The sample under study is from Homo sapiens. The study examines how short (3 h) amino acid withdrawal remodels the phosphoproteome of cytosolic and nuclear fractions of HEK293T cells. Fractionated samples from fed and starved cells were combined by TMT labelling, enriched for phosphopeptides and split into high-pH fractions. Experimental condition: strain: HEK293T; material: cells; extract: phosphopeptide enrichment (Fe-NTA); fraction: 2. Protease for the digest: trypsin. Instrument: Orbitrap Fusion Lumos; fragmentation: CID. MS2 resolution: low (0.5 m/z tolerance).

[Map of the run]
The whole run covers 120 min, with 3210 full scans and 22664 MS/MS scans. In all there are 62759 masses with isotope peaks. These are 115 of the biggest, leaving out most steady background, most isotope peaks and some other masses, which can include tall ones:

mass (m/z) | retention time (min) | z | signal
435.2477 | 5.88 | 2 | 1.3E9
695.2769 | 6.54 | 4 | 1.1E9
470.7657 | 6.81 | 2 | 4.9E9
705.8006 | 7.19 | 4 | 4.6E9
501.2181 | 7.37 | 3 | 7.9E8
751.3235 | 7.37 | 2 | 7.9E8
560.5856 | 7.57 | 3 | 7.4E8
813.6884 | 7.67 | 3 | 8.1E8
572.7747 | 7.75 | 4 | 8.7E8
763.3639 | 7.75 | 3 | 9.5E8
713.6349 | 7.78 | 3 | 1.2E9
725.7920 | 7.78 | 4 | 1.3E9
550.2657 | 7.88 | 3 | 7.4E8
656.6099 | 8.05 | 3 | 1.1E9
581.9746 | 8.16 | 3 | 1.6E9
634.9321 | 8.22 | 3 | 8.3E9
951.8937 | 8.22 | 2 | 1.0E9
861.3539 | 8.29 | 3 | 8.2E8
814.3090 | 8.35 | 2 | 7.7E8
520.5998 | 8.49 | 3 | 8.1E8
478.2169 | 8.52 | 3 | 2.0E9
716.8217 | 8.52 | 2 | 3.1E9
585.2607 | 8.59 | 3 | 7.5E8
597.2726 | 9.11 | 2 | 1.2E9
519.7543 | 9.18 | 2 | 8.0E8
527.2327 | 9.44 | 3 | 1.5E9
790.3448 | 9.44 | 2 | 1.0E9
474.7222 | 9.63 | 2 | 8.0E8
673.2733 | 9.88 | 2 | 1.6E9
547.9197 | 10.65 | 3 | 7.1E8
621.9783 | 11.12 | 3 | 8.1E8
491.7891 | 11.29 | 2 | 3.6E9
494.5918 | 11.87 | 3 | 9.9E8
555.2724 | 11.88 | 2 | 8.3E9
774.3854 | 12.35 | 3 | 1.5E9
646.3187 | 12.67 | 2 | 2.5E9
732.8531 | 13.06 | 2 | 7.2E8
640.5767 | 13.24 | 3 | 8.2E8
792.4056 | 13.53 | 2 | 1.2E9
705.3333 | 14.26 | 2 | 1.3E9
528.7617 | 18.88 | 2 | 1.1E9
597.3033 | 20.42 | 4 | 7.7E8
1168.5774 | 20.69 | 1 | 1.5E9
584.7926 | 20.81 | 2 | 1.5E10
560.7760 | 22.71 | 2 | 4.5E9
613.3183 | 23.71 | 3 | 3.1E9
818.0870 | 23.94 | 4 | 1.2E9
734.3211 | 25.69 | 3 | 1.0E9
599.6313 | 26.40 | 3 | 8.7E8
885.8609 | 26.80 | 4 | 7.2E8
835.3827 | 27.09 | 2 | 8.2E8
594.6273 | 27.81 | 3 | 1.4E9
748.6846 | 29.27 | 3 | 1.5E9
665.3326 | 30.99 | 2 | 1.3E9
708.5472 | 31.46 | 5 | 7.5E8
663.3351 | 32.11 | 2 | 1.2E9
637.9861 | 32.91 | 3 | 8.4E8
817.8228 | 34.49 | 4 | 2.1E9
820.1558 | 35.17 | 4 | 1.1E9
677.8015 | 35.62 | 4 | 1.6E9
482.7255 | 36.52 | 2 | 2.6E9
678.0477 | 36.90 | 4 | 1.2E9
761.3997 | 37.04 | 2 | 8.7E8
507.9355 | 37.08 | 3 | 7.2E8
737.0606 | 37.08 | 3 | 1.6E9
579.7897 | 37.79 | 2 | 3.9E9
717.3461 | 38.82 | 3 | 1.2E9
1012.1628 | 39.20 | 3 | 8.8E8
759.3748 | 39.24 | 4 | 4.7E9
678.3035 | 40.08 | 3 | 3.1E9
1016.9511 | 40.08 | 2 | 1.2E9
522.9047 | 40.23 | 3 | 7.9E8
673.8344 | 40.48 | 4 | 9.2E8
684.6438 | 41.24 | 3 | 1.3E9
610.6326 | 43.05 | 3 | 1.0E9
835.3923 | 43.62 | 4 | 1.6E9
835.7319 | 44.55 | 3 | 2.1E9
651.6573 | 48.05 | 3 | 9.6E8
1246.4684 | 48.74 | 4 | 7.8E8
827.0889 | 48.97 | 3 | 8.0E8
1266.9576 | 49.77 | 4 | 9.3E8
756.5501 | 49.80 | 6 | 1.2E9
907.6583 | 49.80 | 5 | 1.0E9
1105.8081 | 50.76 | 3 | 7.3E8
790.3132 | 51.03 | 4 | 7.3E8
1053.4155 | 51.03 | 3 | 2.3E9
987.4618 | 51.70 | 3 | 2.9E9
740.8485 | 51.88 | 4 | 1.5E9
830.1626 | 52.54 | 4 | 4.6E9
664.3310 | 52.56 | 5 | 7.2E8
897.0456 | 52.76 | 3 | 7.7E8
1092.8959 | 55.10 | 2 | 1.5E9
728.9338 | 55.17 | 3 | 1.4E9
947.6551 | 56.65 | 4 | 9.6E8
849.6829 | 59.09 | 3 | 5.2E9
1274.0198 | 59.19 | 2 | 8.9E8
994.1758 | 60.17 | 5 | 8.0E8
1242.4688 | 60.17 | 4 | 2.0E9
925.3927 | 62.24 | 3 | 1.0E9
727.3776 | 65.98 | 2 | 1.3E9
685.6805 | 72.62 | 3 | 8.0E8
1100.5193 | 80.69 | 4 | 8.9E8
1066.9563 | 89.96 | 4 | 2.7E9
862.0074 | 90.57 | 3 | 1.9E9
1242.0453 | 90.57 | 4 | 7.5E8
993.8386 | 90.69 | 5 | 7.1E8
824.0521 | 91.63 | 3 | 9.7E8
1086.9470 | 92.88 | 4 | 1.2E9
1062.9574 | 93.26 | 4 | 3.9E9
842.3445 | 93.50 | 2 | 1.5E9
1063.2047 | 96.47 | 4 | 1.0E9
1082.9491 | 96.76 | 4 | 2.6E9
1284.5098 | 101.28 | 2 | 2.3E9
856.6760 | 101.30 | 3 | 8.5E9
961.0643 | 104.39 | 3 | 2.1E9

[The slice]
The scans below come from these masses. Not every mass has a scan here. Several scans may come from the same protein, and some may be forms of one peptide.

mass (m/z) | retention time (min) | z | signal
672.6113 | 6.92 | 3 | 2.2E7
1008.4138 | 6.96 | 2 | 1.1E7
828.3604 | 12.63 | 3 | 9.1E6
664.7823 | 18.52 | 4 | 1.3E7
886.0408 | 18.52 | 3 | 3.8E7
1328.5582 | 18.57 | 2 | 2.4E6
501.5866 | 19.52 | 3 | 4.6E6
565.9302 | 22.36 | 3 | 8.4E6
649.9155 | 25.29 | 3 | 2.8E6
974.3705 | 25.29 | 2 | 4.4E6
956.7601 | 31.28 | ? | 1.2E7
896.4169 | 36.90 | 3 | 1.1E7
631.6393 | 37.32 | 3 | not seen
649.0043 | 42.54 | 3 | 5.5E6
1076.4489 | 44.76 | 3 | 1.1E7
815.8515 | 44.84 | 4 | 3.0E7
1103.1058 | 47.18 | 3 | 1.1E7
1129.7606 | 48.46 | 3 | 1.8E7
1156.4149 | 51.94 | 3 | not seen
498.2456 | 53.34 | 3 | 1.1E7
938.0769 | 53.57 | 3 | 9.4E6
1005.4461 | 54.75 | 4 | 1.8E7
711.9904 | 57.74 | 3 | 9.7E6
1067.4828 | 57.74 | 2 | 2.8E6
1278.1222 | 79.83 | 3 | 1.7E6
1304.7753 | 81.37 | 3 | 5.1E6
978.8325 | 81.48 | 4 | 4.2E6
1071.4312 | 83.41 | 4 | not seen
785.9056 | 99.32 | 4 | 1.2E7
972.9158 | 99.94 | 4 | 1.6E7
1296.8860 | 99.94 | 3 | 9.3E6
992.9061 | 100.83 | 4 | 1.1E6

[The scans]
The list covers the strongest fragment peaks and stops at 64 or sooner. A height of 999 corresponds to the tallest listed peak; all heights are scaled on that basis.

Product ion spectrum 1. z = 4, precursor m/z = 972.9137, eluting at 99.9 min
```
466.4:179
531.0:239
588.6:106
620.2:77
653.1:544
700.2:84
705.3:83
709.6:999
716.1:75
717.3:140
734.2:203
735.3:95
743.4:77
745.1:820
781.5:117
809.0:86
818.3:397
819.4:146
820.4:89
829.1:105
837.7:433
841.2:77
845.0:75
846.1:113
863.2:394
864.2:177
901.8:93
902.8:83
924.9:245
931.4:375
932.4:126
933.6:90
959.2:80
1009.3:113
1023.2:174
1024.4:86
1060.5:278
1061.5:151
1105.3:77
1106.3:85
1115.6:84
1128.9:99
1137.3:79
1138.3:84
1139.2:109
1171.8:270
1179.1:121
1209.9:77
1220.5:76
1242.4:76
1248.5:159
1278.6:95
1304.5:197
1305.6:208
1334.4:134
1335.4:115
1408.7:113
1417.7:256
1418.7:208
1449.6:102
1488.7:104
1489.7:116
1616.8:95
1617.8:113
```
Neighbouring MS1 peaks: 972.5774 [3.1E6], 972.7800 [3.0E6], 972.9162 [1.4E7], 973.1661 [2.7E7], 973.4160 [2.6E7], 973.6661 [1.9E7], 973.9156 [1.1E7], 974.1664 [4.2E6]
Assignment: (+229.16)-TAESSLLEDEIAQGEELDS(+79.97)LDGGDEIENNENDE (prob. 0.99)
Protein: Chromodomain-helicase-DNA-binding protein 7 (CHD7, Q9P2D1)
Assigned peaks: 818.3 -> b6; 863.2 -> y7; 931.4 -> b7; 1060.5 -> b8; 1417.7 -> b11; 1418.7 -> b11 isotope; 734.2 -> y6; 1304.5 -> b10; 864.2 -> y7 isotope; 1023.2 -> b17++; 1061.5 -> b8 isotope; 819.4 -> b6 isotope; 1334.4 -> y12; 932.4 -> b7 isotope; 1489.7 -> b12 isotope; 1335.4 -> y12 isotope; 1617.8 -> b13 isotope; 1488.7 -> b12; 1278.6 -> b21++; 1616.8 -> b13; 735.3 -> y6 isotope; 705.3 -> b5; 959.2 -> y8-NH3; 620.2 -> y5; 1105.3 -> y9; 716.1 -> y6-H2O

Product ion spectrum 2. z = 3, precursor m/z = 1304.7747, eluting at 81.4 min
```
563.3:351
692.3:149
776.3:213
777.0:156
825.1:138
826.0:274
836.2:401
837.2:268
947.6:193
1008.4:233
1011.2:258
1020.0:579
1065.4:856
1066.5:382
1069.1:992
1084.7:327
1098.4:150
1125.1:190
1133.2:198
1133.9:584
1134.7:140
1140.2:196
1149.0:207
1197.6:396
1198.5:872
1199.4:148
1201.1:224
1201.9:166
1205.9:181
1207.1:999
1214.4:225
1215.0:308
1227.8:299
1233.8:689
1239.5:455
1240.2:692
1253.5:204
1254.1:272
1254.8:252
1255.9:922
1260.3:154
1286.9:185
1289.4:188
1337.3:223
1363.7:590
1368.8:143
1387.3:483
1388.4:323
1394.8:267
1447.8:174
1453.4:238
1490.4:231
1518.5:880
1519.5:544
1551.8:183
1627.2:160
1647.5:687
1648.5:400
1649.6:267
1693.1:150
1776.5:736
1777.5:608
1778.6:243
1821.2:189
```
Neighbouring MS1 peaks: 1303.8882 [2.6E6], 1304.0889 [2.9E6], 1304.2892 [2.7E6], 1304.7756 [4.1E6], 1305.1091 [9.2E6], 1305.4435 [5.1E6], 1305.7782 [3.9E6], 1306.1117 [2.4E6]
Assignment: (+229.16)-S(+79.97)DDTS(+79.97)DDDFMEEGGEEDGGS(+79.97)DGMGGDGSEFLQR (prob. 0.45); or (+229.16)-S(+79.97)DDT(+79.97)SDDDFMEEGGEEDGGS(+79.97)DGMGGDGSEFLQR (prob. 0.25); or (+229.16)-SDDT(+79.97)S(+79.97)DDDFMEEGGEEDGGS(+79.97)DGMGGDGSEFLQR (prob. 0.15)
Protein: Protein HEXIM1 (HEXIM1, O94992)
Assigned peaks (first sequence): 1069.1 -> y21++; 1518.5 -> b10 or b27-H3PO4++; 1065.4 -> y10; 1776.5 -> b12; 1240.2 -> b8; 1647.5 -> b11; 1777.5 -> b12 isotope; 1133.9 -> y22++; 1020.0 -> y21-H3PO4++; 1387.3 -> b9; 836.2 -> y7; 1648.5 -> b11 isotope; 1197.6 -> y23++; 1066.5 -> y10 isotope; 563.3 -> y4; 1388.4 -> b9 isotope; 837.2 -> y7 isotope; 1394.8 -> y26++; 1453.4 -> b24++; 1008.4 -> y9; 1490.4 -> a10 or b26-H3PO4++; 1214.4 -> y24-H3PO4++; 1337.3 -> y25++; 776.3 -> y16-H3PO4++; 1149.0 -> y23-H3PO4++; 1253.5 -> y12; 947.6 -> y18++; 1125.1 -> b7 or y22-NH3++; 1289.4 -> b9-H3PO4; 692.3 -> y5; 825.1 -> y16++

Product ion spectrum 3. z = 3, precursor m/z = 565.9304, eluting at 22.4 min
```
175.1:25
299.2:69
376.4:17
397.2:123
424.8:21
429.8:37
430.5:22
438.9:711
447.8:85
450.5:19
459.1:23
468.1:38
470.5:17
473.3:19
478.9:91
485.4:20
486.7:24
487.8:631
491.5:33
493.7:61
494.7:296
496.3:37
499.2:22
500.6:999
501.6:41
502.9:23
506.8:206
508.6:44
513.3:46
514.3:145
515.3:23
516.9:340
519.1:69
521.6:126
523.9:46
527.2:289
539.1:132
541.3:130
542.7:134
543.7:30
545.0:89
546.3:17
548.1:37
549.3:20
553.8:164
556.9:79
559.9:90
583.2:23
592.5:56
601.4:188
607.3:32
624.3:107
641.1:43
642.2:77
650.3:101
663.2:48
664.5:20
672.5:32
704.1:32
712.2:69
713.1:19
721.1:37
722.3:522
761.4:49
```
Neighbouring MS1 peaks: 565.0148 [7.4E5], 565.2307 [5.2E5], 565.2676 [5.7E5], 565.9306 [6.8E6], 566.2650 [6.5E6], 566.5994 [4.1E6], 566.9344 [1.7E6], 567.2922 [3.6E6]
Assignment: (+229.16)-S(+79.97)PLDHRS(+79.97)PLER (prob. 0.99)
Protein: Chromodomain-helicase-DNA-binding protein 2 (CHD2, O14647)
Assigned peaks: 438.9 -> y7-H3PO4++; 487.8 -> y7++; 722.3 -> b4; 601.4 -> y10-H3PO4++; 514.3 -> y4; 542.7 -> b7-H3PO4++; 397.2 -> b1; 624.3 -> b4-H3PO4; 650.3 -> y10++; 478.9 -> y7-H2O++; 559.9 -> p-H2O+++; 607.3 -> b3; 175.1 -> y1; 515.3 -> y4 isotope

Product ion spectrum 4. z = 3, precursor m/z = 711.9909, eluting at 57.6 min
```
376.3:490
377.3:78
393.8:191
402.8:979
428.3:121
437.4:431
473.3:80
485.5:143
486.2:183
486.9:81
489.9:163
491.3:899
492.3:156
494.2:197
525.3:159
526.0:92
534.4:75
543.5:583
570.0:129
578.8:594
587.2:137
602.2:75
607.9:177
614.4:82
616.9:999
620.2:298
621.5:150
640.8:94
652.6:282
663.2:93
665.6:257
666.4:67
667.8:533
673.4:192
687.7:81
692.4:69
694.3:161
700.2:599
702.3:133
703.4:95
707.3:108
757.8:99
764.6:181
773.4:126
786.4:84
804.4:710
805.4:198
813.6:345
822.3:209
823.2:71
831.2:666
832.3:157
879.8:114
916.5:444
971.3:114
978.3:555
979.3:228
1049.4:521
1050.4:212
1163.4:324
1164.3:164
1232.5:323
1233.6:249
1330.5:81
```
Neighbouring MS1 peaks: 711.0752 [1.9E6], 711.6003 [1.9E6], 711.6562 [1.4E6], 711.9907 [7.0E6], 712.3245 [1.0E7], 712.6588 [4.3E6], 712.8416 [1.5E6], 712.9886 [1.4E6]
Assignment: (+229.16)-DEIDEFANS(+79.97)PSEDK(+229.16) (prob. 0.99)
Protein: Chromodomain-helicase-DNA-binding protein 7 (CHD7, Q9P2D1)
Assigned peaks: 616.9 -> b9-H3PO4++; 402.8 -> y5++; 491.3 -> y2; 804.4 -> y5; 578.8 -> y8++; 543.5 -> y7++; 978.3 -> b6; 667.8 -> y10-H3PO4++; 1049.4 -> b7; 376.3 -> y1; 437.4 -> y6-H3PO4++; 1163.4 -> b8; 1232.5 -> b9-H3PO4; 620.2 -> y3; 652.6 -> y9++; 665.6 -> b9++; 1233.6 -> b9-H3PO4 isotope; 979.3 -> b6 isotope; 1050.4 -> b7 isotope; 805.4 -> y5 isotope; 494.2 -> y7-H3PO4++; 486.2 -> y6++; 1164.3 -> b8 isotope; 525.3 -> b7++; 492.3 -> y2 isotope; 587.2 -> b3; 702.3 -> b4; 773.4 -> b12-H3PO4++; 971.3 -> y6; 879.8 -> b13++; 707.3 -> y4; 757.8 -> b11++; 786.4 -> y5-H2O; 1330.5 -> b9; 473.3 -> y2-H2O; 377.3 -> y1 isotope; 534.4 -> y7-H2O++; 602.2 -> y3-H2O

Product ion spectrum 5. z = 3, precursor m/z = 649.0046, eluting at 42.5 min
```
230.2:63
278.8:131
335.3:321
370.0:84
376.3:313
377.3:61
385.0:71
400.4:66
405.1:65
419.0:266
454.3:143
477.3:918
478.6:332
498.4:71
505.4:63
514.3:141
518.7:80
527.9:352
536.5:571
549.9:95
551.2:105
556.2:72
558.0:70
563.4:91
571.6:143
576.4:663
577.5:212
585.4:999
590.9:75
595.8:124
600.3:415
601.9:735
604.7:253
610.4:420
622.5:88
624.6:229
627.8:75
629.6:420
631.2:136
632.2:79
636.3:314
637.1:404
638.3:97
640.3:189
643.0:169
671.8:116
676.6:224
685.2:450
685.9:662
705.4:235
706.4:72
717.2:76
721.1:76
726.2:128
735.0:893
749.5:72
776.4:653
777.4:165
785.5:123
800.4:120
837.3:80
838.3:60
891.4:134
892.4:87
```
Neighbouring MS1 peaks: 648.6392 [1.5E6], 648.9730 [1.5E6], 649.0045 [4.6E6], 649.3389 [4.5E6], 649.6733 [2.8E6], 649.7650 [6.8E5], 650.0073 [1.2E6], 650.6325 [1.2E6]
Assignment: (+229.16)-RTS(+79.97)LSAEDAEVTK(+229.16) (prob. 0.55); or (+229.16)-RT(+79.97)SLSAEDAEVTK(+229.16) (prob. 0.40)
Protein: Chromodomain-helicase-DNA-binding protein 7 (CHD7, Q9P2D1)
Assigned peaks (first sequence): 585.4 -> b8++; 477.3 -> y2; 735.0 -> b11++; 576.4 -> y3; 776.4 -> y5; 536.5 -> b8-H3PO4++; 685.2 -> b10++; 527.9 -> b7++; 335.3 -> b4-H3PO4++; 636.3 -> b10-H3PO4++ or b3-H2O; 376.3 -> y1; 705.4 -> y4; 577.5 -> y3 isotope; 643.0 -> p-H2O+++; 777.4 -> y5 isotope; 454.3 -> b6-H2O++; 891.4 -> y6; 278.8 -> b3-H3PO4++; 785.5 -> b12++; 892.4 -> y6 isotope; 518.7 -> b7-H2O++; 706.4 -> y4 isotope; 377.3 -> y1 isotope

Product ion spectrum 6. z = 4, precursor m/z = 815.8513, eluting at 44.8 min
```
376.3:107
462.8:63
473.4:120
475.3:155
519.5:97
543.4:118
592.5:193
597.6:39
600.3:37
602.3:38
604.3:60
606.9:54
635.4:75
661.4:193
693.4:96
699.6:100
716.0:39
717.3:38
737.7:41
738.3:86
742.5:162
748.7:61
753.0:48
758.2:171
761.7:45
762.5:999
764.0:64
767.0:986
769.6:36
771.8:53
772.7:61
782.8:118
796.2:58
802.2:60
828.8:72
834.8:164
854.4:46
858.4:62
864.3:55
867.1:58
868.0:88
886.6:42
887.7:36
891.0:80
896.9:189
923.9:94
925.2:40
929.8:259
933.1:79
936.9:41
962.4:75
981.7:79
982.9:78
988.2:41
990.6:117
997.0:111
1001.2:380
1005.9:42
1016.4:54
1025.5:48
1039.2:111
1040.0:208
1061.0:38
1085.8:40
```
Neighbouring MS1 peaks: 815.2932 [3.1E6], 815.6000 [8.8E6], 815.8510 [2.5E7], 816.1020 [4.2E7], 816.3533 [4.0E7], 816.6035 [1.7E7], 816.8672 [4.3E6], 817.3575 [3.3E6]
Assignment: (+229.16)-EEHGIELS(+79.97)S(+79.97)PRHSDNPS(+79.97)EEGEVK(+229.16) (prob. 0.45); or (+229.16)-EEHGIELSS(+79.97)PRHS(+79.97)DNPS(+79.97)EEGEVK(+229.16) (prob. 0.40); or (+229.16)-EEHGIELS(+79.97)SPRHS(+79.97)DNPS(+79.97)EEGEVK(+229.16) (prob. 0.10)
Protein: Chromodomain-helicase-DNA-binding protein 2 (CHD2, O14647)
Assigned peaks (first sequence): 592.5 -> y8++ or y13-H2O+++; 661.4 -> y4; 475.3 -> y2; 543.4 -> y8-H3PO4++; 990.6 -> b15-H3PO4++; 1039.2 -> b16-H3PO4++ or b15++; 376.3 -> y1; 519.5 -> b7++; 764.0 -> b11-H3PO4++; 604.3 -> y3; 600.3 -> y9-H3PO4++

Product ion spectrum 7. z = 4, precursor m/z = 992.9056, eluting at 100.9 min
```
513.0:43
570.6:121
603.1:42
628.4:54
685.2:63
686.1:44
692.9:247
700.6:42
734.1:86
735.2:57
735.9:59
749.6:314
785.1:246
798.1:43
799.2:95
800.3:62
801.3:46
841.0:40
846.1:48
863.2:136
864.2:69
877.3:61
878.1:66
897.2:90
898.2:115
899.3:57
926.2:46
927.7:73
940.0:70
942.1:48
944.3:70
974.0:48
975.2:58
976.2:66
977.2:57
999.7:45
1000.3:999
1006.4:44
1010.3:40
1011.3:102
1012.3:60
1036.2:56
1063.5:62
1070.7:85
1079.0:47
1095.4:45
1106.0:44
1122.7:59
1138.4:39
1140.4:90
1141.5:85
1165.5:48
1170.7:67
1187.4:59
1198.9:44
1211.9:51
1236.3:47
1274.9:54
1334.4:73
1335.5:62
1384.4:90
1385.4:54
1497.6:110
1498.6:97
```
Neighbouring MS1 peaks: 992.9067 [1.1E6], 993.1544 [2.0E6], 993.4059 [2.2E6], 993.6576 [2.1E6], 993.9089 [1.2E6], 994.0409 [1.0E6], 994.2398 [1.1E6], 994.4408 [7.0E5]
Assignment: (+229.16)-T(+79.97)AESSLLEDEIAQGEELDS(+79.97)LDGGDEIENNENDE (prob. 0.30); or (+229.16)-TAES(+79.97)SLLEDEIAQGEELDS(+79.97)LDGGDEIENNENDE (prob. 0.30); or (+229.16)-TAESS(+79.97)LLEDEIAQGEELDS(+79.97)LDGGDEIENNENDE (prob. 0.25)
Protein: Chromodomain-helicase-DNA-binding protein 7 (CHD7, Q9P2D1)
Assigned peaks (first sequence): 749.6 -> b11++; 692.9 -> b10++; 785.1 -> b5 or b12++; 863.2 -> y7; 570.6 -> b8++; 898.2 -> b6; 1497.6 -> b11; 1011.3 -> b7; 1498.6 -> b11 isotope; 1384.4 -> b10; 1140.4 -> b8; 734.1 -> y6; 1334.4 -> y12; 864.2 -> y7 isotope; 976.2 -> y8; 1335.5 -> y12 isotope; 1012.3 -> b7 isotope; 899.3 -> b6 isotope; 1385.4 -> b10 isotope; 846.1 -> y7-NH3; 1006.4 -> b16++

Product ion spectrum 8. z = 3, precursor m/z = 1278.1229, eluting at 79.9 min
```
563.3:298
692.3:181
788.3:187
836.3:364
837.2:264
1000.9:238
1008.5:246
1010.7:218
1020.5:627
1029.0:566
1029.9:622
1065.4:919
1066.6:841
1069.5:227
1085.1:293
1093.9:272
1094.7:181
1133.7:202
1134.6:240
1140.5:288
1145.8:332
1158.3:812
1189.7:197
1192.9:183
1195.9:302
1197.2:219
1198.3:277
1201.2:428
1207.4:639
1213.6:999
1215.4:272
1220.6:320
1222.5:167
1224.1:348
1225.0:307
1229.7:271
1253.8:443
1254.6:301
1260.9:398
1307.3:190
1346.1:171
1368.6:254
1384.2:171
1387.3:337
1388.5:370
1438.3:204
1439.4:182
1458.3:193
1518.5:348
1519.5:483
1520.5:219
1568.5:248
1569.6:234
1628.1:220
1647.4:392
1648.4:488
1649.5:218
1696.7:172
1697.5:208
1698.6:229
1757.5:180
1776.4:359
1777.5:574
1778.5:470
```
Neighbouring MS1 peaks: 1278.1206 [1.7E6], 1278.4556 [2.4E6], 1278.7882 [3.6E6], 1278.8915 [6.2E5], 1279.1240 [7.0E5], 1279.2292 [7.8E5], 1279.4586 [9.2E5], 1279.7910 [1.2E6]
Assignment: (+229.16)-S(+79.97)DDTS(+79.97)DDDFMEEGGEEDGGSDGMGGDGSEFLQR (prob. 0.35); or (+229.16)-SDDT(+79.97)S(+79.97)DDDFMEEGGEEDGGSDGMGGDGSEFLQR (prob. 0.30); or (+229.16)-S(+79.97)DDT(+79.97)SDDDFMEEGGEEDGGSDGMGGDGSEFLQR (prob. 0.25)
Protein: Protein HEXIM1 (HEXIM1, O94992)
Assigned peaks (first sequence): 1065.4 -> y10; 1158.3 -> y23++; 1029.0 -> y21++; 1648.4 -> b11 isotope; 1647.4 -> b11; 836.3 -> y7; 1776.4 -> b12; 1518.5 -> b10 or b27-H2O++; 1387.3 -> b9; 563.3 -> y4; 1140.5 -> b19-H3PO4++; 1093.9 -> y22++; 1368.6 -> y13; 1008.5 -> y9; 1000.9 -> y20++; 1189.7 -> b19++; 692.3 -> y5

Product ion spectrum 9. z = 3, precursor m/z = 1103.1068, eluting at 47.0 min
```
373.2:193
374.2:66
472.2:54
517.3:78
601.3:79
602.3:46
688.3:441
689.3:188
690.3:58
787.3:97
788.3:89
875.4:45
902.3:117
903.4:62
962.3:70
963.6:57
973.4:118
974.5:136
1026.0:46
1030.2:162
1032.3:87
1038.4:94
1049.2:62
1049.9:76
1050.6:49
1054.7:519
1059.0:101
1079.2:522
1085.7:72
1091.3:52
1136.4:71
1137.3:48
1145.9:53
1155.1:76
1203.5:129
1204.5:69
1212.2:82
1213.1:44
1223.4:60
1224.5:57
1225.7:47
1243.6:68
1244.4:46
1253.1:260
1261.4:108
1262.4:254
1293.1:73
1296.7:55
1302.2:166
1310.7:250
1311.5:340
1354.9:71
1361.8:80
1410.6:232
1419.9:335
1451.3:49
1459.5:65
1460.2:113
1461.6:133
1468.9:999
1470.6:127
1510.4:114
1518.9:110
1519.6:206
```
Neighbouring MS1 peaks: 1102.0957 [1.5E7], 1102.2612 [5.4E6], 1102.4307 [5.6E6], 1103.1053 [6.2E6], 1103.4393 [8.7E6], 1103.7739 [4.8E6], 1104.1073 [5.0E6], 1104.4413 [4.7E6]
Assignment: (+229.16)-VTSPSSSSSSSSS(+79.97)DS(+79.97)ESDDEADVSEVTPR (prob. 0.15); or (+229.16)-VTSPSSSSSSSS(+79.97)SDS(+79.97)ESDDEADVSEVTPR (prob. 0.10); or (+229.16)-VTSPSSSSSSS(+79.97)SSDS(+79.97)ESDDEADVSEVTPR (prob. 0.10); or (+229.16)-VTSPSSSSSSSSS(+79.97)DSES(+79.97)DDEADVSEVTPR (prob. 0.05)
Protein: Isoform 2 of NADH dehydrogenase [ubiquinone] flavoprotein 3, mitochondrial (NDUFV3, P56181-2), if the peptide is right
Assigned peaks (first sequence): 1054.7 -> b19-H3PO4++; 688.3 -> y6; 1419.9 -> y13; 1310.7 -> b12 or b23++; 373.2 -> y3; 689.3 -> y6 isotope; 1203.5 -> b21++; 973.4 -> y9; 902.3 -> y8; 1518.9 -> b27++; 1261.4 -> b23-H3PO4++ or b22++; 787.3 -> y7; 1212.2 -> b22-H3PO4++; 601.3 -> y5; 517.3 -> b3; 1136.4 -> b10; 374.2 -> y3 isotope; 903.4 -> y8 isotope; 1223.4 -> b11; 1224.5 -> b11 isotope; 472.2 -> y4; 1137.3 -> b10 isotope; 875.4 -> b7

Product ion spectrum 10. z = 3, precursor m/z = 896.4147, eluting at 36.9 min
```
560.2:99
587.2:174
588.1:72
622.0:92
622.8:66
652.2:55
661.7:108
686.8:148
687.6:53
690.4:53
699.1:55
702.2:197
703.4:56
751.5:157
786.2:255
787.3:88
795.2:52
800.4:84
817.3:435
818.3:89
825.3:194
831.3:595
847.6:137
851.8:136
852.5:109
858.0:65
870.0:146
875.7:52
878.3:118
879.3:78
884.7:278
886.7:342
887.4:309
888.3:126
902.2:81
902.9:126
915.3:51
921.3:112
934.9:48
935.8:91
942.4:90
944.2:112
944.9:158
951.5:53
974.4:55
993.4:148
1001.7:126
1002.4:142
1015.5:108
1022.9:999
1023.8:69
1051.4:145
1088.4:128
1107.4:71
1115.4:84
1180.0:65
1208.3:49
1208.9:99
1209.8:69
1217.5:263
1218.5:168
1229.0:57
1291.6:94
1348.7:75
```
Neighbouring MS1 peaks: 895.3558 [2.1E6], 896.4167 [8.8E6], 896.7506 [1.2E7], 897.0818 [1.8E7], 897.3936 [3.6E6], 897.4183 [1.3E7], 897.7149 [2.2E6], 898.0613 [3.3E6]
Assignment: (+229.16)-LEDDDK(+229.16)S(+79.97)EESSQPEAGAVSR (prob. 0.99)
Protein: Chromodomain-helicase-DNA-binding protein 7 (CHD7, Q9P2D1)
Assigned peaks: 817.3 -> b5; 887.4 -> b11++; 1217.5 -> y12; 786.2 -> y8; 702.2 -> b4; 587.2 -> b3; 1218.5 -> y12 isotope; 751.5 -> b9-H3PO4++; 993.4 -> y16++; 686.8 -> b8-H3PO4++; 1051.4 -> y17++ or b15-H3PO4++; 1088.4 -> y11; 902.9 -> b12-H3PO4++; 1015.5 -> b14-H3PO4++; 560.2 -> y6; 935.8 -> y15++; 942.4 -> b12-H2O++; 818.3 -> b5 isotope; 787.3 -> y8 isotope; 800.4 -> b9++; 588.1 -> b3 isotope; 622.8 -> b7-H3PO4++; 703.4 -> b4 isotope; 1208.3 -> b19-H3PO4++

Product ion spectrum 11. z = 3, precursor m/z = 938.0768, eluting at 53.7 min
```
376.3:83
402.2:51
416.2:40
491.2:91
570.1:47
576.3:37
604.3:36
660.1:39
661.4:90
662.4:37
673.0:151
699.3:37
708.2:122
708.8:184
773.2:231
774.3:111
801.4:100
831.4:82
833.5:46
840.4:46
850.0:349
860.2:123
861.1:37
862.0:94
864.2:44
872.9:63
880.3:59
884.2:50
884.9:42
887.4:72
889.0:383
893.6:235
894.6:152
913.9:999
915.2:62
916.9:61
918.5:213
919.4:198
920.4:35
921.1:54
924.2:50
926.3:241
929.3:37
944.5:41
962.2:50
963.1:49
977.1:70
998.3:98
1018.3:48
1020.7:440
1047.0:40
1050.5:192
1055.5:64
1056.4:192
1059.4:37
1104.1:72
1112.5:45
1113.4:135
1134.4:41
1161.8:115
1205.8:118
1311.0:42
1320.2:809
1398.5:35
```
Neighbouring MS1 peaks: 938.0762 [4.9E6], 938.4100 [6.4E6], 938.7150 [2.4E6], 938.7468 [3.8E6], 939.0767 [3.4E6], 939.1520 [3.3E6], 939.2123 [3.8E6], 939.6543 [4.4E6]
Assignment: (+42.01)-ASNSWNASSS(+79.97)PGEAREDGPEGLDK(+229.16) (prob. 0.50); or (+42.01)-ASNSWNASS(+79.97)SPGEAREDGPEGLDK(+229.16) (prob. 0.45)
Protein: Transcriptional enhancer factor TEF-5 (TEAD3, Q99594)
Assigned peaks (first sequence): 1020.7 -> y17++; 850.0 -> y14++; 773.2 -> b7; 1056.4 -> y18++ or b21-H3PO4++; 673.0 -> y10++; 1113.4 -> b11-H3PO4 or y19++; 860.2 -> b8; 708.2 -> y11++; 1205.8 -> y20++; 1161.8 -> b22++; 774.3 -> b7 isotope; 801.4 -> y13++; 491.2 -> y2; 661.4 -> y4; 376.3 -> y1; 887.4 -> y6; 977.1 -> y16++; 402.2 -> b4; 570.1 -> b5-H2O; 1112.5 -> b22-H3PO4++; 944.5 -> y7; 662.4 -> y4 isotope; 861.1 -> b8 isotope; 929.3 -> b9-H2O; 1059.4 -> y8; 604.3 -> y3

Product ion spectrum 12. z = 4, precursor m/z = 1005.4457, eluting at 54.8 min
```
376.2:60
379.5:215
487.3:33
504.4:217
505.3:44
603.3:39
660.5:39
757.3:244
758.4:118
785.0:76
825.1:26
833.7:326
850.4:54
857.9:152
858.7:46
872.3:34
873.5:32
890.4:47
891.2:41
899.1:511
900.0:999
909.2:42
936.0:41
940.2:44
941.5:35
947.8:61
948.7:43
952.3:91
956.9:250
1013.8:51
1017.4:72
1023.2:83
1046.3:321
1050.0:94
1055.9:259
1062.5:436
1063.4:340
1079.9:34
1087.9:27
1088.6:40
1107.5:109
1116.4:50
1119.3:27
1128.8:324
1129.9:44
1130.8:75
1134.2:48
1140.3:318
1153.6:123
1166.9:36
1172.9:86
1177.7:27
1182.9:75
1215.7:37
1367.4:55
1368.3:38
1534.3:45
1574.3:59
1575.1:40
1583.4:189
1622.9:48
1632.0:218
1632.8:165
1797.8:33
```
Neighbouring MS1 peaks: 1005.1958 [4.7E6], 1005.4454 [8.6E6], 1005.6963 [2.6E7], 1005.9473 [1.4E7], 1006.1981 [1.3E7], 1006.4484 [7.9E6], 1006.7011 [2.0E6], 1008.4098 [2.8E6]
Assignment: (+229.16)-TEGS(+79.97)ENSDLDK(+229.16)T(+79.97)PPPS(+79.97)PPPEEDEDPGVQK(+229.16) (prob. 0.25); or (+229.16)-TEGSENS(+79.97)DLDK(+229.16)T(+79.97)PPPS(+79.97)PPPEEDEDPGVQK(+229.16) (prob. 0.20); or (+229.16)-TEGS(+79.97)ENS(+79.97)DLDK(+229.16)TPPPS(+79.97)PPPEEDEDPGVQK(+229.16) (prob. 0.15); or (+229.16)-T(+79.97)EGS(+79.97)ENSDLDK(+229.16)TPPPS(+79.97)PPPEEDEDPGVQK(+229.16) (prob. 0.10)
Protein: Chromodomain-helicase-DNA-binding protein 7 (CHD7, Q9P2D1), if the peptide is right
Assigned peaks (first sequence): 1062.5 -> y17++; 833.7 -> y13++; 1128.8 -> b16-H3PO4++; 956.9 -> y15-NH3++ or y15-H2O++; 757.3 -> y5; 1632.0 -> b24++; 504.4 -> y2; 379.5 -> y5++; 857.9 -> b11++; 758.4 -> y5 isotope; 785.0 -> y12++; 376.2 -> y1; 1574.3 -> b23++; 505.3 -> y2 isotope; 660.5 -> y4; 603.3 -> y3; 487.3 -> y2-NH3; 1797.8 -> b12-H3PO4

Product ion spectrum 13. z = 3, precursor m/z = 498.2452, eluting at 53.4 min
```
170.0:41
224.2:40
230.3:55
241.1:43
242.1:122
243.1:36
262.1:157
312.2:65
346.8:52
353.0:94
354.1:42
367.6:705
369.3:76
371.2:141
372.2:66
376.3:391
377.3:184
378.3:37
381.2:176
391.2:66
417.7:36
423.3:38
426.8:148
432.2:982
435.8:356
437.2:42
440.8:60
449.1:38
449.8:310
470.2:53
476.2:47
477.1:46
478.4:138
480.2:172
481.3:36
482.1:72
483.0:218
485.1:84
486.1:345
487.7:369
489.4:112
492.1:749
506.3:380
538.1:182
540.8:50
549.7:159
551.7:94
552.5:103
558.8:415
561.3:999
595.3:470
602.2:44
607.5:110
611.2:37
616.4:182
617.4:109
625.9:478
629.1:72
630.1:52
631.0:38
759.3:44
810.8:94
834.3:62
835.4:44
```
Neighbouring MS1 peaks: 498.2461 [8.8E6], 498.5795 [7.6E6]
Assignment: unidentified

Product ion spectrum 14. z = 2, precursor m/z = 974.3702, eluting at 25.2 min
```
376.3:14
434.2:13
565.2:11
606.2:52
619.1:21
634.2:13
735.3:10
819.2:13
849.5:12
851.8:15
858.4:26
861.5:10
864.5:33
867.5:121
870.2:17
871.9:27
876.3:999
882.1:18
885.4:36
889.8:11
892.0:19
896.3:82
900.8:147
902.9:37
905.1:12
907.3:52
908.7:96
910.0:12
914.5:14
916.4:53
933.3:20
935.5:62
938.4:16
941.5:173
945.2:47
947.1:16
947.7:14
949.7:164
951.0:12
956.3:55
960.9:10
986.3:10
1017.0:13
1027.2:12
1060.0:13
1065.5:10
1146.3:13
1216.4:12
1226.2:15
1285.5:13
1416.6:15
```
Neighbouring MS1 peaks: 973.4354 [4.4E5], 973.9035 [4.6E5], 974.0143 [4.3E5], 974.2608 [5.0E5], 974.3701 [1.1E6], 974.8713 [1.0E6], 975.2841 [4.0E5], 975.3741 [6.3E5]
Assignment: (+229.16)-NFDEES(+79.97)NAS(+79.97)MSTAR (prob. 0.90)
Protein: Chromodomain-helicase-DNA-binding protein 7 (CHD7, Q9P2D1)
Assigned peaks: 606.2 -> b3; 864.5 -> b5; 1416.6 -> b10-H3PO4; 1285.5 -> b9-H3PO4; 986.3 -> y9-H3PO4

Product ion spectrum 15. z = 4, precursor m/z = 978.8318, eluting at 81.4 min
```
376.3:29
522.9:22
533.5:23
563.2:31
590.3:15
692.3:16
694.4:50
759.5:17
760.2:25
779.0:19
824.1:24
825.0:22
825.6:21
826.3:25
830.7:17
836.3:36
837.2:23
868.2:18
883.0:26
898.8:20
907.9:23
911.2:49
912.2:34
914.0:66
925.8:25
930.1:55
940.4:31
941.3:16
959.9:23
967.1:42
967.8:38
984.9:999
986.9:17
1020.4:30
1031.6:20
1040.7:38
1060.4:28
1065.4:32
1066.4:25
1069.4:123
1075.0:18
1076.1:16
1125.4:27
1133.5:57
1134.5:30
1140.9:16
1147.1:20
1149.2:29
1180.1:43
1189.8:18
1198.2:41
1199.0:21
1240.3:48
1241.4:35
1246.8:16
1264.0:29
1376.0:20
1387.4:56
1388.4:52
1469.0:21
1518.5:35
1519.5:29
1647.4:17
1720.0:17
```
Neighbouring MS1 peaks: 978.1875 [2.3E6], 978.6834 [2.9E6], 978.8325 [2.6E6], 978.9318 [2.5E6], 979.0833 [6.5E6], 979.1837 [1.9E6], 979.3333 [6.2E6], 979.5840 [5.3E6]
Assignment: (+229.16)-S(+79.97)DDTS(+79.97)DDDFMEEGGEEDGGS(+79.97)DGMGGDGSEFLQR (prob. 0.40); or (+229.16)-S(+79.97)DDT(+79.97)SDDDFMEEGGEEDGGS(+79.97)DGMGGDGSEFLQR (prob. 0.25); or (+229.16)-SDDT(+79.97)S(+79.97)DDDFMEEGGEEDGGS(+79.97)DGMGGDGSEFLQR (prob. 0.15); or (+229.16)-S(+79.97)DDTS(+79.97)DDDFMEEGGEEDGGSDGMGGDGS(+79.97)EFLQR (prob. 0.10)
Protein: Protein HEXIM1 (HEXIM1, O94992)
Assigned peaks (first sequence): 1069.4 -> y21++; 1133.5 -> y22++; 1387.4 -> b9; 1388.4 -> b9 isotope; 1240.3 -> b8; 836.3 -> y7; 1241.4 -> b8 isotope; 1065.4 -> y10; 563.2 -> y4; 1125.4 -> b7; 883.0 -> y17++; 1066.4 -> y10 isotope; 837.2 -> y7 isotope; 692.3 -> y5

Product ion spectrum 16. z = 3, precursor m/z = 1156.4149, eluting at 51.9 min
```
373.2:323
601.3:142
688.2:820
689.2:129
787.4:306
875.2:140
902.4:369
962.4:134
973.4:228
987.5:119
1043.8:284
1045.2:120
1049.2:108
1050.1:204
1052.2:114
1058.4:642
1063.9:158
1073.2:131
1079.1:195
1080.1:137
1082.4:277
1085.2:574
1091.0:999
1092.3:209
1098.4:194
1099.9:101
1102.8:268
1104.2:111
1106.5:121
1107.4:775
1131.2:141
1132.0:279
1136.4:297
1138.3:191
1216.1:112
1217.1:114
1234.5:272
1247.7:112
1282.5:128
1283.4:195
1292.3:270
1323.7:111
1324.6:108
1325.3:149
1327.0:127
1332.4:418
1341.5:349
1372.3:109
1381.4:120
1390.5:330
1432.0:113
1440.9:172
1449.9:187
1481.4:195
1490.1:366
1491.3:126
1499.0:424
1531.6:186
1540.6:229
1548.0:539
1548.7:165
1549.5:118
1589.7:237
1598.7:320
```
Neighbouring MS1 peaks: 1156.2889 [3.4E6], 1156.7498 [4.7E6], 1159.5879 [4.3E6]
Assignment: (+229.16)-VTS(+79.97)PSS(+79.97)S(+79.97)SS(+79.97)SSSSDSESDDEADVSEVTPR (prob. 0.10); or (+229.16)-VTS(+79.97)PSS(+79.97)SS(+79.97)S(+79.97)SSSSDSESDDEADVSEVTPR (prob. 0.10); or (+229.16)-VTS(+79.97)PSS(+79.97)S(+79.97)S(+79.97)SSSSSDSESDDEADVSEVTPR (prob. 0.10); or (+229.16)-VTS(+79.97)PSSS(+79.97)S(+79.97)S(+79.97)SSSSDSESDDEADVSEVTPR (prob. 0.10)
Protein: Isoform 2 of NADH dehydrogenase [ubiquinone] flavoprotein 3, mitochondrial (NDUFV3, P56181-2), if the peptide is right
Assigned peaks (first sequence): 688.2 -> y6; 1548.0 -> b26++; 1332.4 -> y12; 902.4 -> y8; 1390.5 -> b23++; 373.2 -> y3; 1598.7 -> b27++; 787.4 -> y7; 1234.5 -> b21-H3PO4++; 1589.7 -> b27-H2O++; 973.4 -> y9; 1050.1 -> y20++; 1283.4 -> b21++; 1449.9 -> b25-H3PO4++; 1548.7 -> y14; 601.3 -> y5; 689.2 -> y6 isotope; 1381.4 -> b23-H2O++; 1247.7 -> b20++; 1104.2 -> b8-H3PO4

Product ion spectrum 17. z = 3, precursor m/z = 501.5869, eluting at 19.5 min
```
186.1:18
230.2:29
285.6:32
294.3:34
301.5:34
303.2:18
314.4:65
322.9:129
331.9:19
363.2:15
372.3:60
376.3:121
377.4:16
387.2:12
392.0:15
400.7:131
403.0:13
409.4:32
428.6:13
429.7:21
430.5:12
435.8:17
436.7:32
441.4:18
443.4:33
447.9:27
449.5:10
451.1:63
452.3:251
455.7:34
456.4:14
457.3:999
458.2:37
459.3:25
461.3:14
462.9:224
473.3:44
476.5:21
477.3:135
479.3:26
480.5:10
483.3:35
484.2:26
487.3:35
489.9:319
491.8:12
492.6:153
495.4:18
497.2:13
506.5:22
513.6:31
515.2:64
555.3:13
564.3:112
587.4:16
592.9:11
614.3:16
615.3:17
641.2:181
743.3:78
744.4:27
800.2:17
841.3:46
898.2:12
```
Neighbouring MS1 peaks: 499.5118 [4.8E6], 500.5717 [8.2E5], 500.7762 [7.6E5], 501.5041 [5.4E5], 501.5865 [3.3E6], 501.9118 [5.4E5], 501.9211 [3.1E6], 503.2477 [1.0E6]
Assignment: (+229.16)-DLS(+79.97)SEGQTK(+229.16) (prob. 0.45); or (+229.16)-DLSS(+79.97)EGQTK(+229.16) (prob. 0.45)
Protein: Centromere protein Q (CENPQ, Q7L2Z9)
Assigned peaks (first sequence): 477.3 -> y2; 400.7 -> b6-H3PO4++; 322.9 -> y4-H2O++; 376.3 -> y1; 564.3 -> b8++; 743.3 -> b5-H3PO4; 515.2 -> b8-H3PO4++; 372.3 -> b5-H3PO4++; 841.3 -> b5; 744.4 -> b5-H3PO4 isotope; 377.4 -> y1 isotope; 614.3 -> b4-H3PO4

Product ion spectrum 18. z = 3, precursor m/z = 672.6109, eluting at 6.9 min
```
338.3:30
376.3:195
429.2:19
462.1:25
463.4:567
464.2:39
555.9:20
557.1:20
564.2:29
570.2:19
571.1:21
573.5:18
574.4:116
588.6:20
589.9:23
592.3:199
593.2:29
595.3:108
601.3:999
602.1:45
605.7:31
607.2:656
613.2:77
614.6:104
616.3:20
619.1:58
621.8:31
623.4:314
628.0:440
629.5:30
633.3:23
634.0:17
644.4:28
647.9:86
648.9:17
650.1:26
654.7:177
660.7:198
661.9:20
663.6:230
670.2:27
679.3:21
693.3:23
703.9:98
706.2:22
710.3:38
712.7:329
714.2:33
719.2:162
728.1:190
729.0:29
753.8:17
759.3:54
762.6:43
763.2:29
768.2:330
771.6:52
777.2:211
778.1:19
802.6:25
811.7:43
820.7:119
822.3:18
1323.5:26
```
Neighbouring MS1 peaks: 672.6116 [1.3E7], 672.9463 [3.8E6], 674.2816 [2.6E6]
Assignment: (+229.16)-AQTNDS(+79.97)DS(+79.97)DTESK(+229.16) (prob. 0.85)
Protein: Chromodomain-helicase-DNA-binding protein 2 (CHD2, O14647)
Assigned peaks: 463.4 -> y2; 768.2 -> b11-H2O++; 712.7 -> b10++; 663.6 -> b10-H3PO4++; 777.2 -> b11++; 592.3 -> y3; 376.3 -> y1; 728.1 -> b11-H3PO4++; 820.7 -> b12++; 574.4 -> y3-H2O; 703.9 -> b10-H2O++; 613.2 -> b9-H3PO4++; 759.3 -> b5; 464.2 -> y2 isotope; 629.5 -> y8++; 593.2 -> y3 isotope; 644.4 -> b4; 1323.5 -> b9; 693.3 -> y4; 555.9 -> b8-H3PO4++; 429.2 -> b2

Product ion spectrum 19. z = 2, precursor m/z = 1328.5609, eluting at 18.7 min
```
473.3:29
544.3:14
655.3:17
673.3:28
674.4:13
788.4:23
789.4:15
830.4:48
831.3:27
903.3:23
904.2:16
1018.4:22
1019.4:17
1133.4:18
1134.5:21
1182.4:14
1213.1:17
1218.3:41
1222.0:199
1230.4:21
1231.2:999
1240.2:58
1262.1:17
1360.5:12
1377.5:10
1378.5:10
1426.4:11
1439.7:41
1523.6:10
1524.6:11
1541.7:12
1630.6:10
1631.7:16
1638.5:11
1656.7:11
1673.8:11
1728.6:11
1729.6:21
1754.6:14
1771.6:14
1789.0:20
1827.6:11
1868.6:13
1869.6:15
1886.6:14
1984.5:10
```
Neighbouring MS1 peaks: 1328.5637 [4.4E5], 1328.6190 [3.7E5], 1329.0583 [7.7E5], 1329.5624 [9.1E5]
Assignment: (+229.16)-K(+229.16)QDS(+79.97)S(+79.97)DEDDDDDEAPK(+229.16) (prob. 0.99)
Protein: Chromodomain-helicase-DNA-binding protein 2 (CHD2, O14647)
Assigned peaks: 830.4 -> b3; 473.3 -> y2; 673.3 -> y4; 831.3 -> b3 isotope; 788.4 -> y5; 903.3 -> y6; 1018.4 -> y7; 1230.4 -> y9-H2O; 1019.4 -> y7 isotope; 904.2 -> y6 isotope; 789.4 -> y5 isotope; 1869.6 -> b11 isotope; 544.3 -> y3; 674.4 -> y4 isotope; 1868.6 -> b11; 1638.5 -> b9; 1728.6 -> y13-H3PO4

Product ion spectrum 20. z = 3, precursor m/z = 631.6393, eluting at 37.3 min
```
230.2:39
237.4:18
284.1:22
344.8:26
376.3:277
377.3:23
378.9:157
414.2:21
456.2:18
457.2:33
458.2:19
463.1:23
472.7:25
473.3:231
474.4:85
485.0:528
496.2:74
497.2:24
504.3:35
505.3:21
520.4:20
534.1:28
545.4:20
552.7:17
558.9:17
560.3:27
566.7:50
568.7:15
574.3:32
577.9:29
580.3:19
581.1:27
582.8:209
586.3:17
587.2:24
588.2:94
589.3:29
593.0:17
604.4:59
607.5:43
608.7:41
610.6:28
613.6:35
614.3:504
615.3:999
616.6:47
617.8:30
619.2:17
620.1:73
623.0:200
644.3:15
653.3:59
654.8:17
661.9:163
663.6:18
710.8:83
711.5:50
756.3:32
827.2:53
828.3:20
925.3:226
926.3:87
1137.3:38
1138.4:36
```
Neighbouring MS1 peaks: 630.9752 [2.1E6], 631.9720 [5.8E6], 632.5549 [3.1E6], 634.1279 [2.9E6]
Assignment: (+229.16)-GGVS(+79.97)EGEPDPADPK(+229.16) (prob. 0.99)
Protein: REST corepressor 2 (RCOR2, Q8IZ40)
Assigned peaks: 485.0 -> y7++; 376.3 -> y1; 473.3 -> y2; 925.3 -> b7; 661.9 -> b12-H3PO4++; 378.9 -> y5++; 588.2 -> y3; 926.3 -> b7 isotope; 474.4 -> y2 isotope; 710.8 -> b12++ or b13-H3PO4++; 653.3 -> b11++; 604.4 -> b11-H3PO4++; 827.2 -> b7-H3PO4; 1137.3 -> b9; 756.3 -> y5; 577.9 -> y9++; 589.3 -> y3 isotope; 377.3 -> y1 isotope; 414.2 -> b7-H3PO4++; 828.3 -> b7-H3PO4 isotope

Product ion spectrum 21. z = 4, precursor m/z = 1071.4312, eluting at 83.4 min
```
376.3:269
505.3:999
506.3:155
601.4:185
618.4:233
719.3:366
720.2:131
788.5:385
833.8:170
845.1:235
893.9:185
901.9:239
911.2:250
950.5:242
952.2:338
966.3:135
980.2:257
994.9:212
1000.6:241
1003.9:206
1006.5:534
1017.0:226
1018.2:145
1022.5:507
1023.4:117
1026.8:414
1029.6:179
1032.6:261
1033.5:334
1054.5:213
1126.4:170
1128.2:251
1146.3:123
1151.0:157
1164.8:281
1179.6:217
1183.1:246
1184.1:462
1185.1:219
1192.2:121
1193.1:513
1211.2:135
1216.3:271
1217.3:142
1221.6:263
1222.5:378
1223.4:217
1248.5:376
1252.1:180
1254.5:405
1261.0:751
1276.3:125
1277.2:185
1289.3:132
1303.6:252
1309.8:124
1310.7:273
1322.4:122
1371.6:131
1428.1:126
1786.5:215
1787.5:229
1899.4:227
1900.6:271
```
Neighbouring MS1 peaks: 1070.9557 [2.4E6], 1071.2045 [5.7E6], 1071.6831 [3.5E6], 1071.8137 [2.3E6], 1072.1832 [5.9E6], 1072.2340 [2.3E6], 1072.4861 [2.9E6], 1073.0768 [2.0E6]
Assignment: (+229.16)-EDDDFET(+79.97)DS(+79.97)DDLIEM(+15.99)TGEGVDEQQDNSETIEK(+229.16) (prob. 0.85)
Protein: Chromodomain-helicase-DNA-binding protein 2 (CHD2, O14647)
Assigned peaks: 505.3 -> y2; 719.3 -> y4; 1164.8 -> y8; 376.3 -> y1; 980.2 -> b6; 1128.2 -> y18++; 911.2 -> y14++; 1183.1 -> b18-H3PO4++; 950.5 -> b13++; 618.4 -> y3; 1787.5 -> b12 isotope; 1786.5 -> b12; 1054.5 -> y17++; 1003.9 -> y16++; 601.4 -> y3-NH3; 506.3 -> y2 isotope; 720.2 -> y4 isotope; 1276.3 -> b8

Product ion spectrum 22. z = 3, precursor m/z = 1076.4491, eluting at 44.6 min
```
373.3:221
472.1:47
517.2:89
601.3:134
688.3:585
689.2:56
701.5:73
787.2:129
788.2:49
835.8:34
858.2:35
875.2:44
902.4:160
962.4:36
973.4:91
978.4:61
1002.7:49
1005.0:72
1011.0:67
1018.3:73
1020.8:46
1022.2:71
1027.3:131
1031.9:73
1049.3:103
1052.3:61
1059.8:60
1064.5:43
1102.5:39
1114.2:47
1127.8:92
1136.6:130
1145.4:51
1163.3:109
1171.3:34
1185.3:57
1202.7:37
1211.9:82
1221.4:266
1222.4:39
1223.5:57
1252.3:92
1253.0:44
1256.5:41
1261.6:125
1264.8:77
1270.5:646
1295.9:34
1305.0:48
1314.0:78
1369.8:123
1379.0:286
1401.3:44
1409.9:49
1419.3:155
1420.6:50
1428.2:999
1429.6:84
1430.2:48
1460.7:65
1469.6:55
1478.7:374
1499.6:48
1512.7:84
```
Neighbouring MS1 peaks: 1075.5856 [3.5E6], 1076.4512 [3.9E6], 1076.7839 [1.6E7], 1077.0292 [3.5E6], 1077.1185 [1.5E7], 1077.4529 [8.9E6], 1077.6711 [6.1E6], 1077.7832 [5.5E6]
Assignment: (+229.16)-VTSPSSSSSSSSSDSES(+79.97)DDEADVSEVTPR (prob. 0.50); or (+229.16)-VTSPSSSSSSSSSDS(+79.97)ESDDEADVSEVTPR (prob. 0.30); or (+229.16)-VTSPSSSSSSSSS(+79.97)DSESDDEADVSEVTPR (prob. 0.05); or (+229.16)-VTSPSSSSSSSS(+79.97)SDSESDDEADVSEVTPR (prob. 0.05)
Protein: Isoform 2 of NADH dehydrogenase [ubiquinone] flavoprotein 3, mitochondrial (NDUFV3, P56181-2)
Assigned peaks (first sequence): 1428.2 -> b26++; 1270.5 -> b23++; 688.3 -> y6; 1478.7 -> b27++; 1379.0 -> b26-H3PO4++ or b25++; 1221.4 -> b23-H3PO4++ or b22++; 373.3 -> y3; 902.4 -> y8; 1419.3 -> b26-H2O++; 601.3 -> y5; 1136.6 -> b10; 787.2 -> y7; 1261.6 -> b23-H2O++; 1163.3 -> b21++; 1049.3 -> b9; 1127.8 -> b20++ or y22-H3PO4++; 973.4 -> y9; 517.2 -> b3; 1512.7 -> b14; 1429.6 -> b27-H3PO4++; 1314.0 -> b24++; 1223.5 -> b11; 689.2 -> y6 isotope; 1469.6 -> b27-H2O++; 1499.6 -> y13; 1305.0 -> b24-H2O++; 472.1 -> y4; 1102.5 -> y10; 962.4 -> b8; 858.2 -> y15++

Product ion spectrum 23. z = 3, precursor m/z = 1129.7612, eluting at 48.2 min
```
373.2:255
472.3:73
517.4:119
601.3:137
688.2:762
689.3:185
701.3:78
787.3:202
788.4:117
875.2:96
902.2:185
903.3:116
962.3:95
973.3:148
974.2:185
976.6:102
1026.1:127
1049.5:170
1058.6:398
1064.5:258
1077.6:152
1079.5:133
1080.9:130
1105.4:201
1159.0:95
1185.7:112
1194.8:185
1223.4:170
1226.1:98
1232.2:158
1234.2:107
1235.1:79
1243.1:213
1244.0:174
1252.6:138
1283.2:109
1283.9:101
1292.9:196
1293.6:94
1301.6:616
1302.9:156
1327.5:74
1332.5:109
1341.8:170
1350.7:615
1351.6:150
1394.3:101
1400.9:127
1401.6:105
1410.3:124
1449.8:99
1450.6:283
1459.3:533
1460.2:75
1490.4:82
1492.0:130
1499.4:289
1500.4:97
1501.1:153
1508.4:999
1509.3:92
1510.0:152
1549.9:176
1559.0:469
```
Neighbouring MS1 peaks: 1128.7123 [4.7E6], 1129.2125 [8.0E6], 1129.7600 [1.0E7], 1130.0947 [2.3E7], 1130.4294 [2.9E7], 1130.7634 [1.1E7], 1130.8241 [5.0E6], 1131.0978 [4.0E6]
Assignment: (+229.16)-VTSPSSSSSSSSS(+79.97)DS(+79.97)ES(+79.97)DDEADVSEVTPR (prob. 0.15); or (+229.16)-VTSPSSSSSSSS(+79.97)S(+79.97)DSES(+79.97)DDEADVSEVTPR (prob. 0.15); or (+229.16)-VTSPSSSSSSSS(+79.97)SDS(+79.97)ES(+79.97)DDEADVSEVTPR (prob. 0.10); or (+229.16)-VTSPSSSSSSS(+79.97)S(+79.97)SDSES(+79.97)DDEADVSEVTPR (prob. 0.05)
Protein: Isoform 2 of NADH dehydrogenase [ubiquinone] flavoprotein 3, mitochondrial (NDUFV3, P56181-2), if the peptide is right
Assigned peaks (first sequence): 1508.4 -> b26++; 688.2 -> y6; 1301.6 -> b23-H3PO4++; 1350.7 -> b23++; 1459.3 -> b26-H3PO4++; 1559.0 -> b27++; 1499.4 -> y13; 373.2 -> y3; 787.3 -> y7; 902.2 -> y8; 1194.8 -> b21-H3PO4++; 689.3 -> y6 isotope; 1049.5 -> b9; 1223.4 -> b11; 973.3 -> y9; 601.3 -> y5; 903.3 -> y8 isotope; 1332.5 -> y12; 1500.4 -> y13 isotope; 875.2 -> b7; 962.3 -> b8; 1159.0 -> b20-H3PO4++; 701.3 -> b5; 472.3 -> y4

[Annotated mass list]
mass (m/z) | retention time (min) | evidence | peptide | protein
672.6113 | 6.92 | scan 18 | (+229.16)-AQTNDS(+79.97)DS(+79.97)DTESK(+229.16) | CHD2
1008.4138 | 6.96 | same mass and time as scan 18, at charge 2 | (+229.16)-AQTNDS(+79.97)DS(+79.97)DTESK(+229.16) | CHD2
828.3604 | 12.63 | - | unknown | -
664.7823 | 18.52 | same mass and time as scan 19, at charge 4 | (+229.16)-K(+229.16)QDS(+79.97)S(+79.97)DEDDDDDEAPK(+229.16) | CHD2
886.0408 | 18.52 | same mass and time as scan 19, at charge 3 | (+229.16)-K(+229.16)QDS(+79.97)S(+79.97)DEDDDDDEAPK(+229.16) | CHD2
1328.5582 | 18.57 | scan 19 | (+229.16)-K(+229.16)QDS(+79.97)S(+79.97)DEDDDDDEAPK(+229.16) | CHD2
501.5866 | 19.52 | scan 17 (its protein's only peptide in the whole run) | (+229.16)-DLS(+79.97)SEGQTK(+229.16) (site uncertain) | CENPQ (rests on one peptide)
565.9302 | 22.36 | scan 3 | (+229.16)-S(+79.97)PLDHRS(+79.97)PLER | CHD2
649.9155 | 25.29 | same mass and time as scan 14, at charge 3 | (+229.16)-NFDEES(+79.97)NAS(+79.97)MSTAR | CHD7
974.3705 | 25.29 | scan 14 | (+229.16)-NFDEES(+79.97)NAS(+79.97)MSTAR | CHD7
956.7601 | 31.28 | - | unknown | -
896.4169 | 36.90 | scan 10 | (+229.16)-LEDDDK(+229.16)S(+79.97)EESSQPEAGAVSR | CHD7
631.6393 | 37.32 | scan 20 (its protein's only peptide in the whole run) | (+229.16)-GGVS(+79.97)EGEPDPADPK(+229.16) | RCOR2 (rests on one peptide)
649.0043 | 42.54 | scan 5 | (+229.16)-RTS(+79.97)LSAEDAEVTK(+229.16) (site uncertain) | CHD7
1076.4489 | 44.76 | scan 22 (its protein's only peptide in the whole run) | (+229.16)-VTSPSSSSSSSSSDSES(+79.97)DDEADVSEVTPR (site uncertain) | NDUFV3 (rests on one peptide)
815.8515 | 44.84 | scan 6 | (+229.16)-EEHGIELS(+79.97)S(+79.97)PRHSDNPS(+79.97)EEGEVK(+229.16) (site uncertain) | CHD2
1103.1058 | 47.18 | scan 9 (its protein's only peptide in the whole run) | (+229.16)-VTSPSSSSSSSSS(+79.97)DS(+79.97)ESDDEADVSEVTPR (only a guess) | NDUFV3, if the peptide is right (rests on one peptide)
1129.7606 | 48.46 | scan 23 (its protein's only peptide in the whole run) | (+229.16)-VTSPSSSSSSSSS(+79.97)DS(+79.97)ES(+79.97)DDEADVSEVTPR (only a guess) | NDUFV3, if the peptide is right (rests on one peptide)
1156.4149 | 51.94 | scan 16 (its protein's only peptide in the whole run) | (+229.16)-VTS(+79.97)PSS(+79.97)S(+79.97)SS(+79.97)SSSSDSESDDEADVSEVTPR (only a guess) | NDUFV3, if the peptide is right (rests on one peptide)
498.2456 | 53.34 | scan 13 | unknown | -
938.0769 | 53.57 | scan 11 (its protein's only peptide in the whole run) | (+42.01)-ASNSWNASSS(+79.97)PGEAREDGPEGLDK(+229.16) (site uncertain) | TEAD3 (rests on one peptide)
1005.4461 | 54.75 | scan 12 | (+229.16)-TEGS(+79.97)ENSDLDK(+229.16)T(+79.97)PPPS(+79.97)PPPEEDEDPGVQK(+229.16) (only a guess) | CHD7, if the peptide is right
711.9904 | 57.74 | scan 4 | (+229.16)-DEIDEFANS(+79.97)PSEDK(+229.16) | CHD7
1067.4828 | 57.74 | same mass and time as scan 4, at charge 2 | (+229.16)-DEIDEFANS(+79.97)PSEDK(+229.16) | CHD7
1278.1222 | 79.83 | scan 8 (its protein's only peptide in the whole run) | (+229.16)-S(+79.97)DDTS(+79.97)DDDFMEEGGEEDGGSDGMGGDGSEFLQR (site uncertain) | HEXIM1 (rests on one peptide)
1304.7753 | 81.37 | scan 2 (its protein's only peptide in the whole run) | (+229.16)-S(+79.97)DDTS(+79.97)DDDFMEEGGEEDGGS(+79.97)DGMGGDGSEFLQR (site uncertain) | HEXIM1 (rests on one peptide)
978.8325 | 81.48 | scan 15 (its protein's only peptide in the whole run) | (+229.16)-S(+79.97)DDTS(+79.97)DDDFMEEGGEEDGGS(+79.97)DGMGGDGSEFLQR (site uncertain) | HEXIM1 (rests on one peptide)
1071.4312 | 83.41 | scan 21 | (+229.16)-EDDDFET(+79.97)DS(+79.97)DDLIEM(+15.99)TGEGVDEQQDNSETIEK(+229.16) | CHD2
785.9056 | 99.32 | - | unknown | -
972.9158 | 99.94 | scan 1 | (+229.16)-TAESSLLEDEIAQGEELDS(+79.97)LDGGDEIENNENDE | CHD7
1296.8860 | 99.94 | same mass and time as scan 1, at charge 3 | (+229.16)-TAESSLLEDEIAQGEELDS(+79.97)LDGGDEIENNENDE | CHD7
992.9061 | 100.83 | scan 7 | (+229.16)-T(+79.97)AESSLLEDEIAQGEELDS(+79.97)LDGGDEIENNENDE (site uncertain) | CHD7

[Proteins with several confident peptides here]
- Scans 1, 4, 5, 7, 10 and 14: 5 peptides of Chromodomain-helicase-DNA-binding protein 7 (CHD7, Q9P2D1). These scans cover residues 1866-1879, 2245-2264, 2267-2280, 2531-2543 and 2965-2997 of its 2997 residues. Scan 12 may belong here too.
- Scans 3, 6, 18, 19 and 21: 5 peptides of Chromodomain-helicase-DNA-binding protein 2 (CHD2, O14647). These scans cover residues 204-219, 234-265, 1080-1092, 1357-1379 and 1801-1811 of its 1828 residues.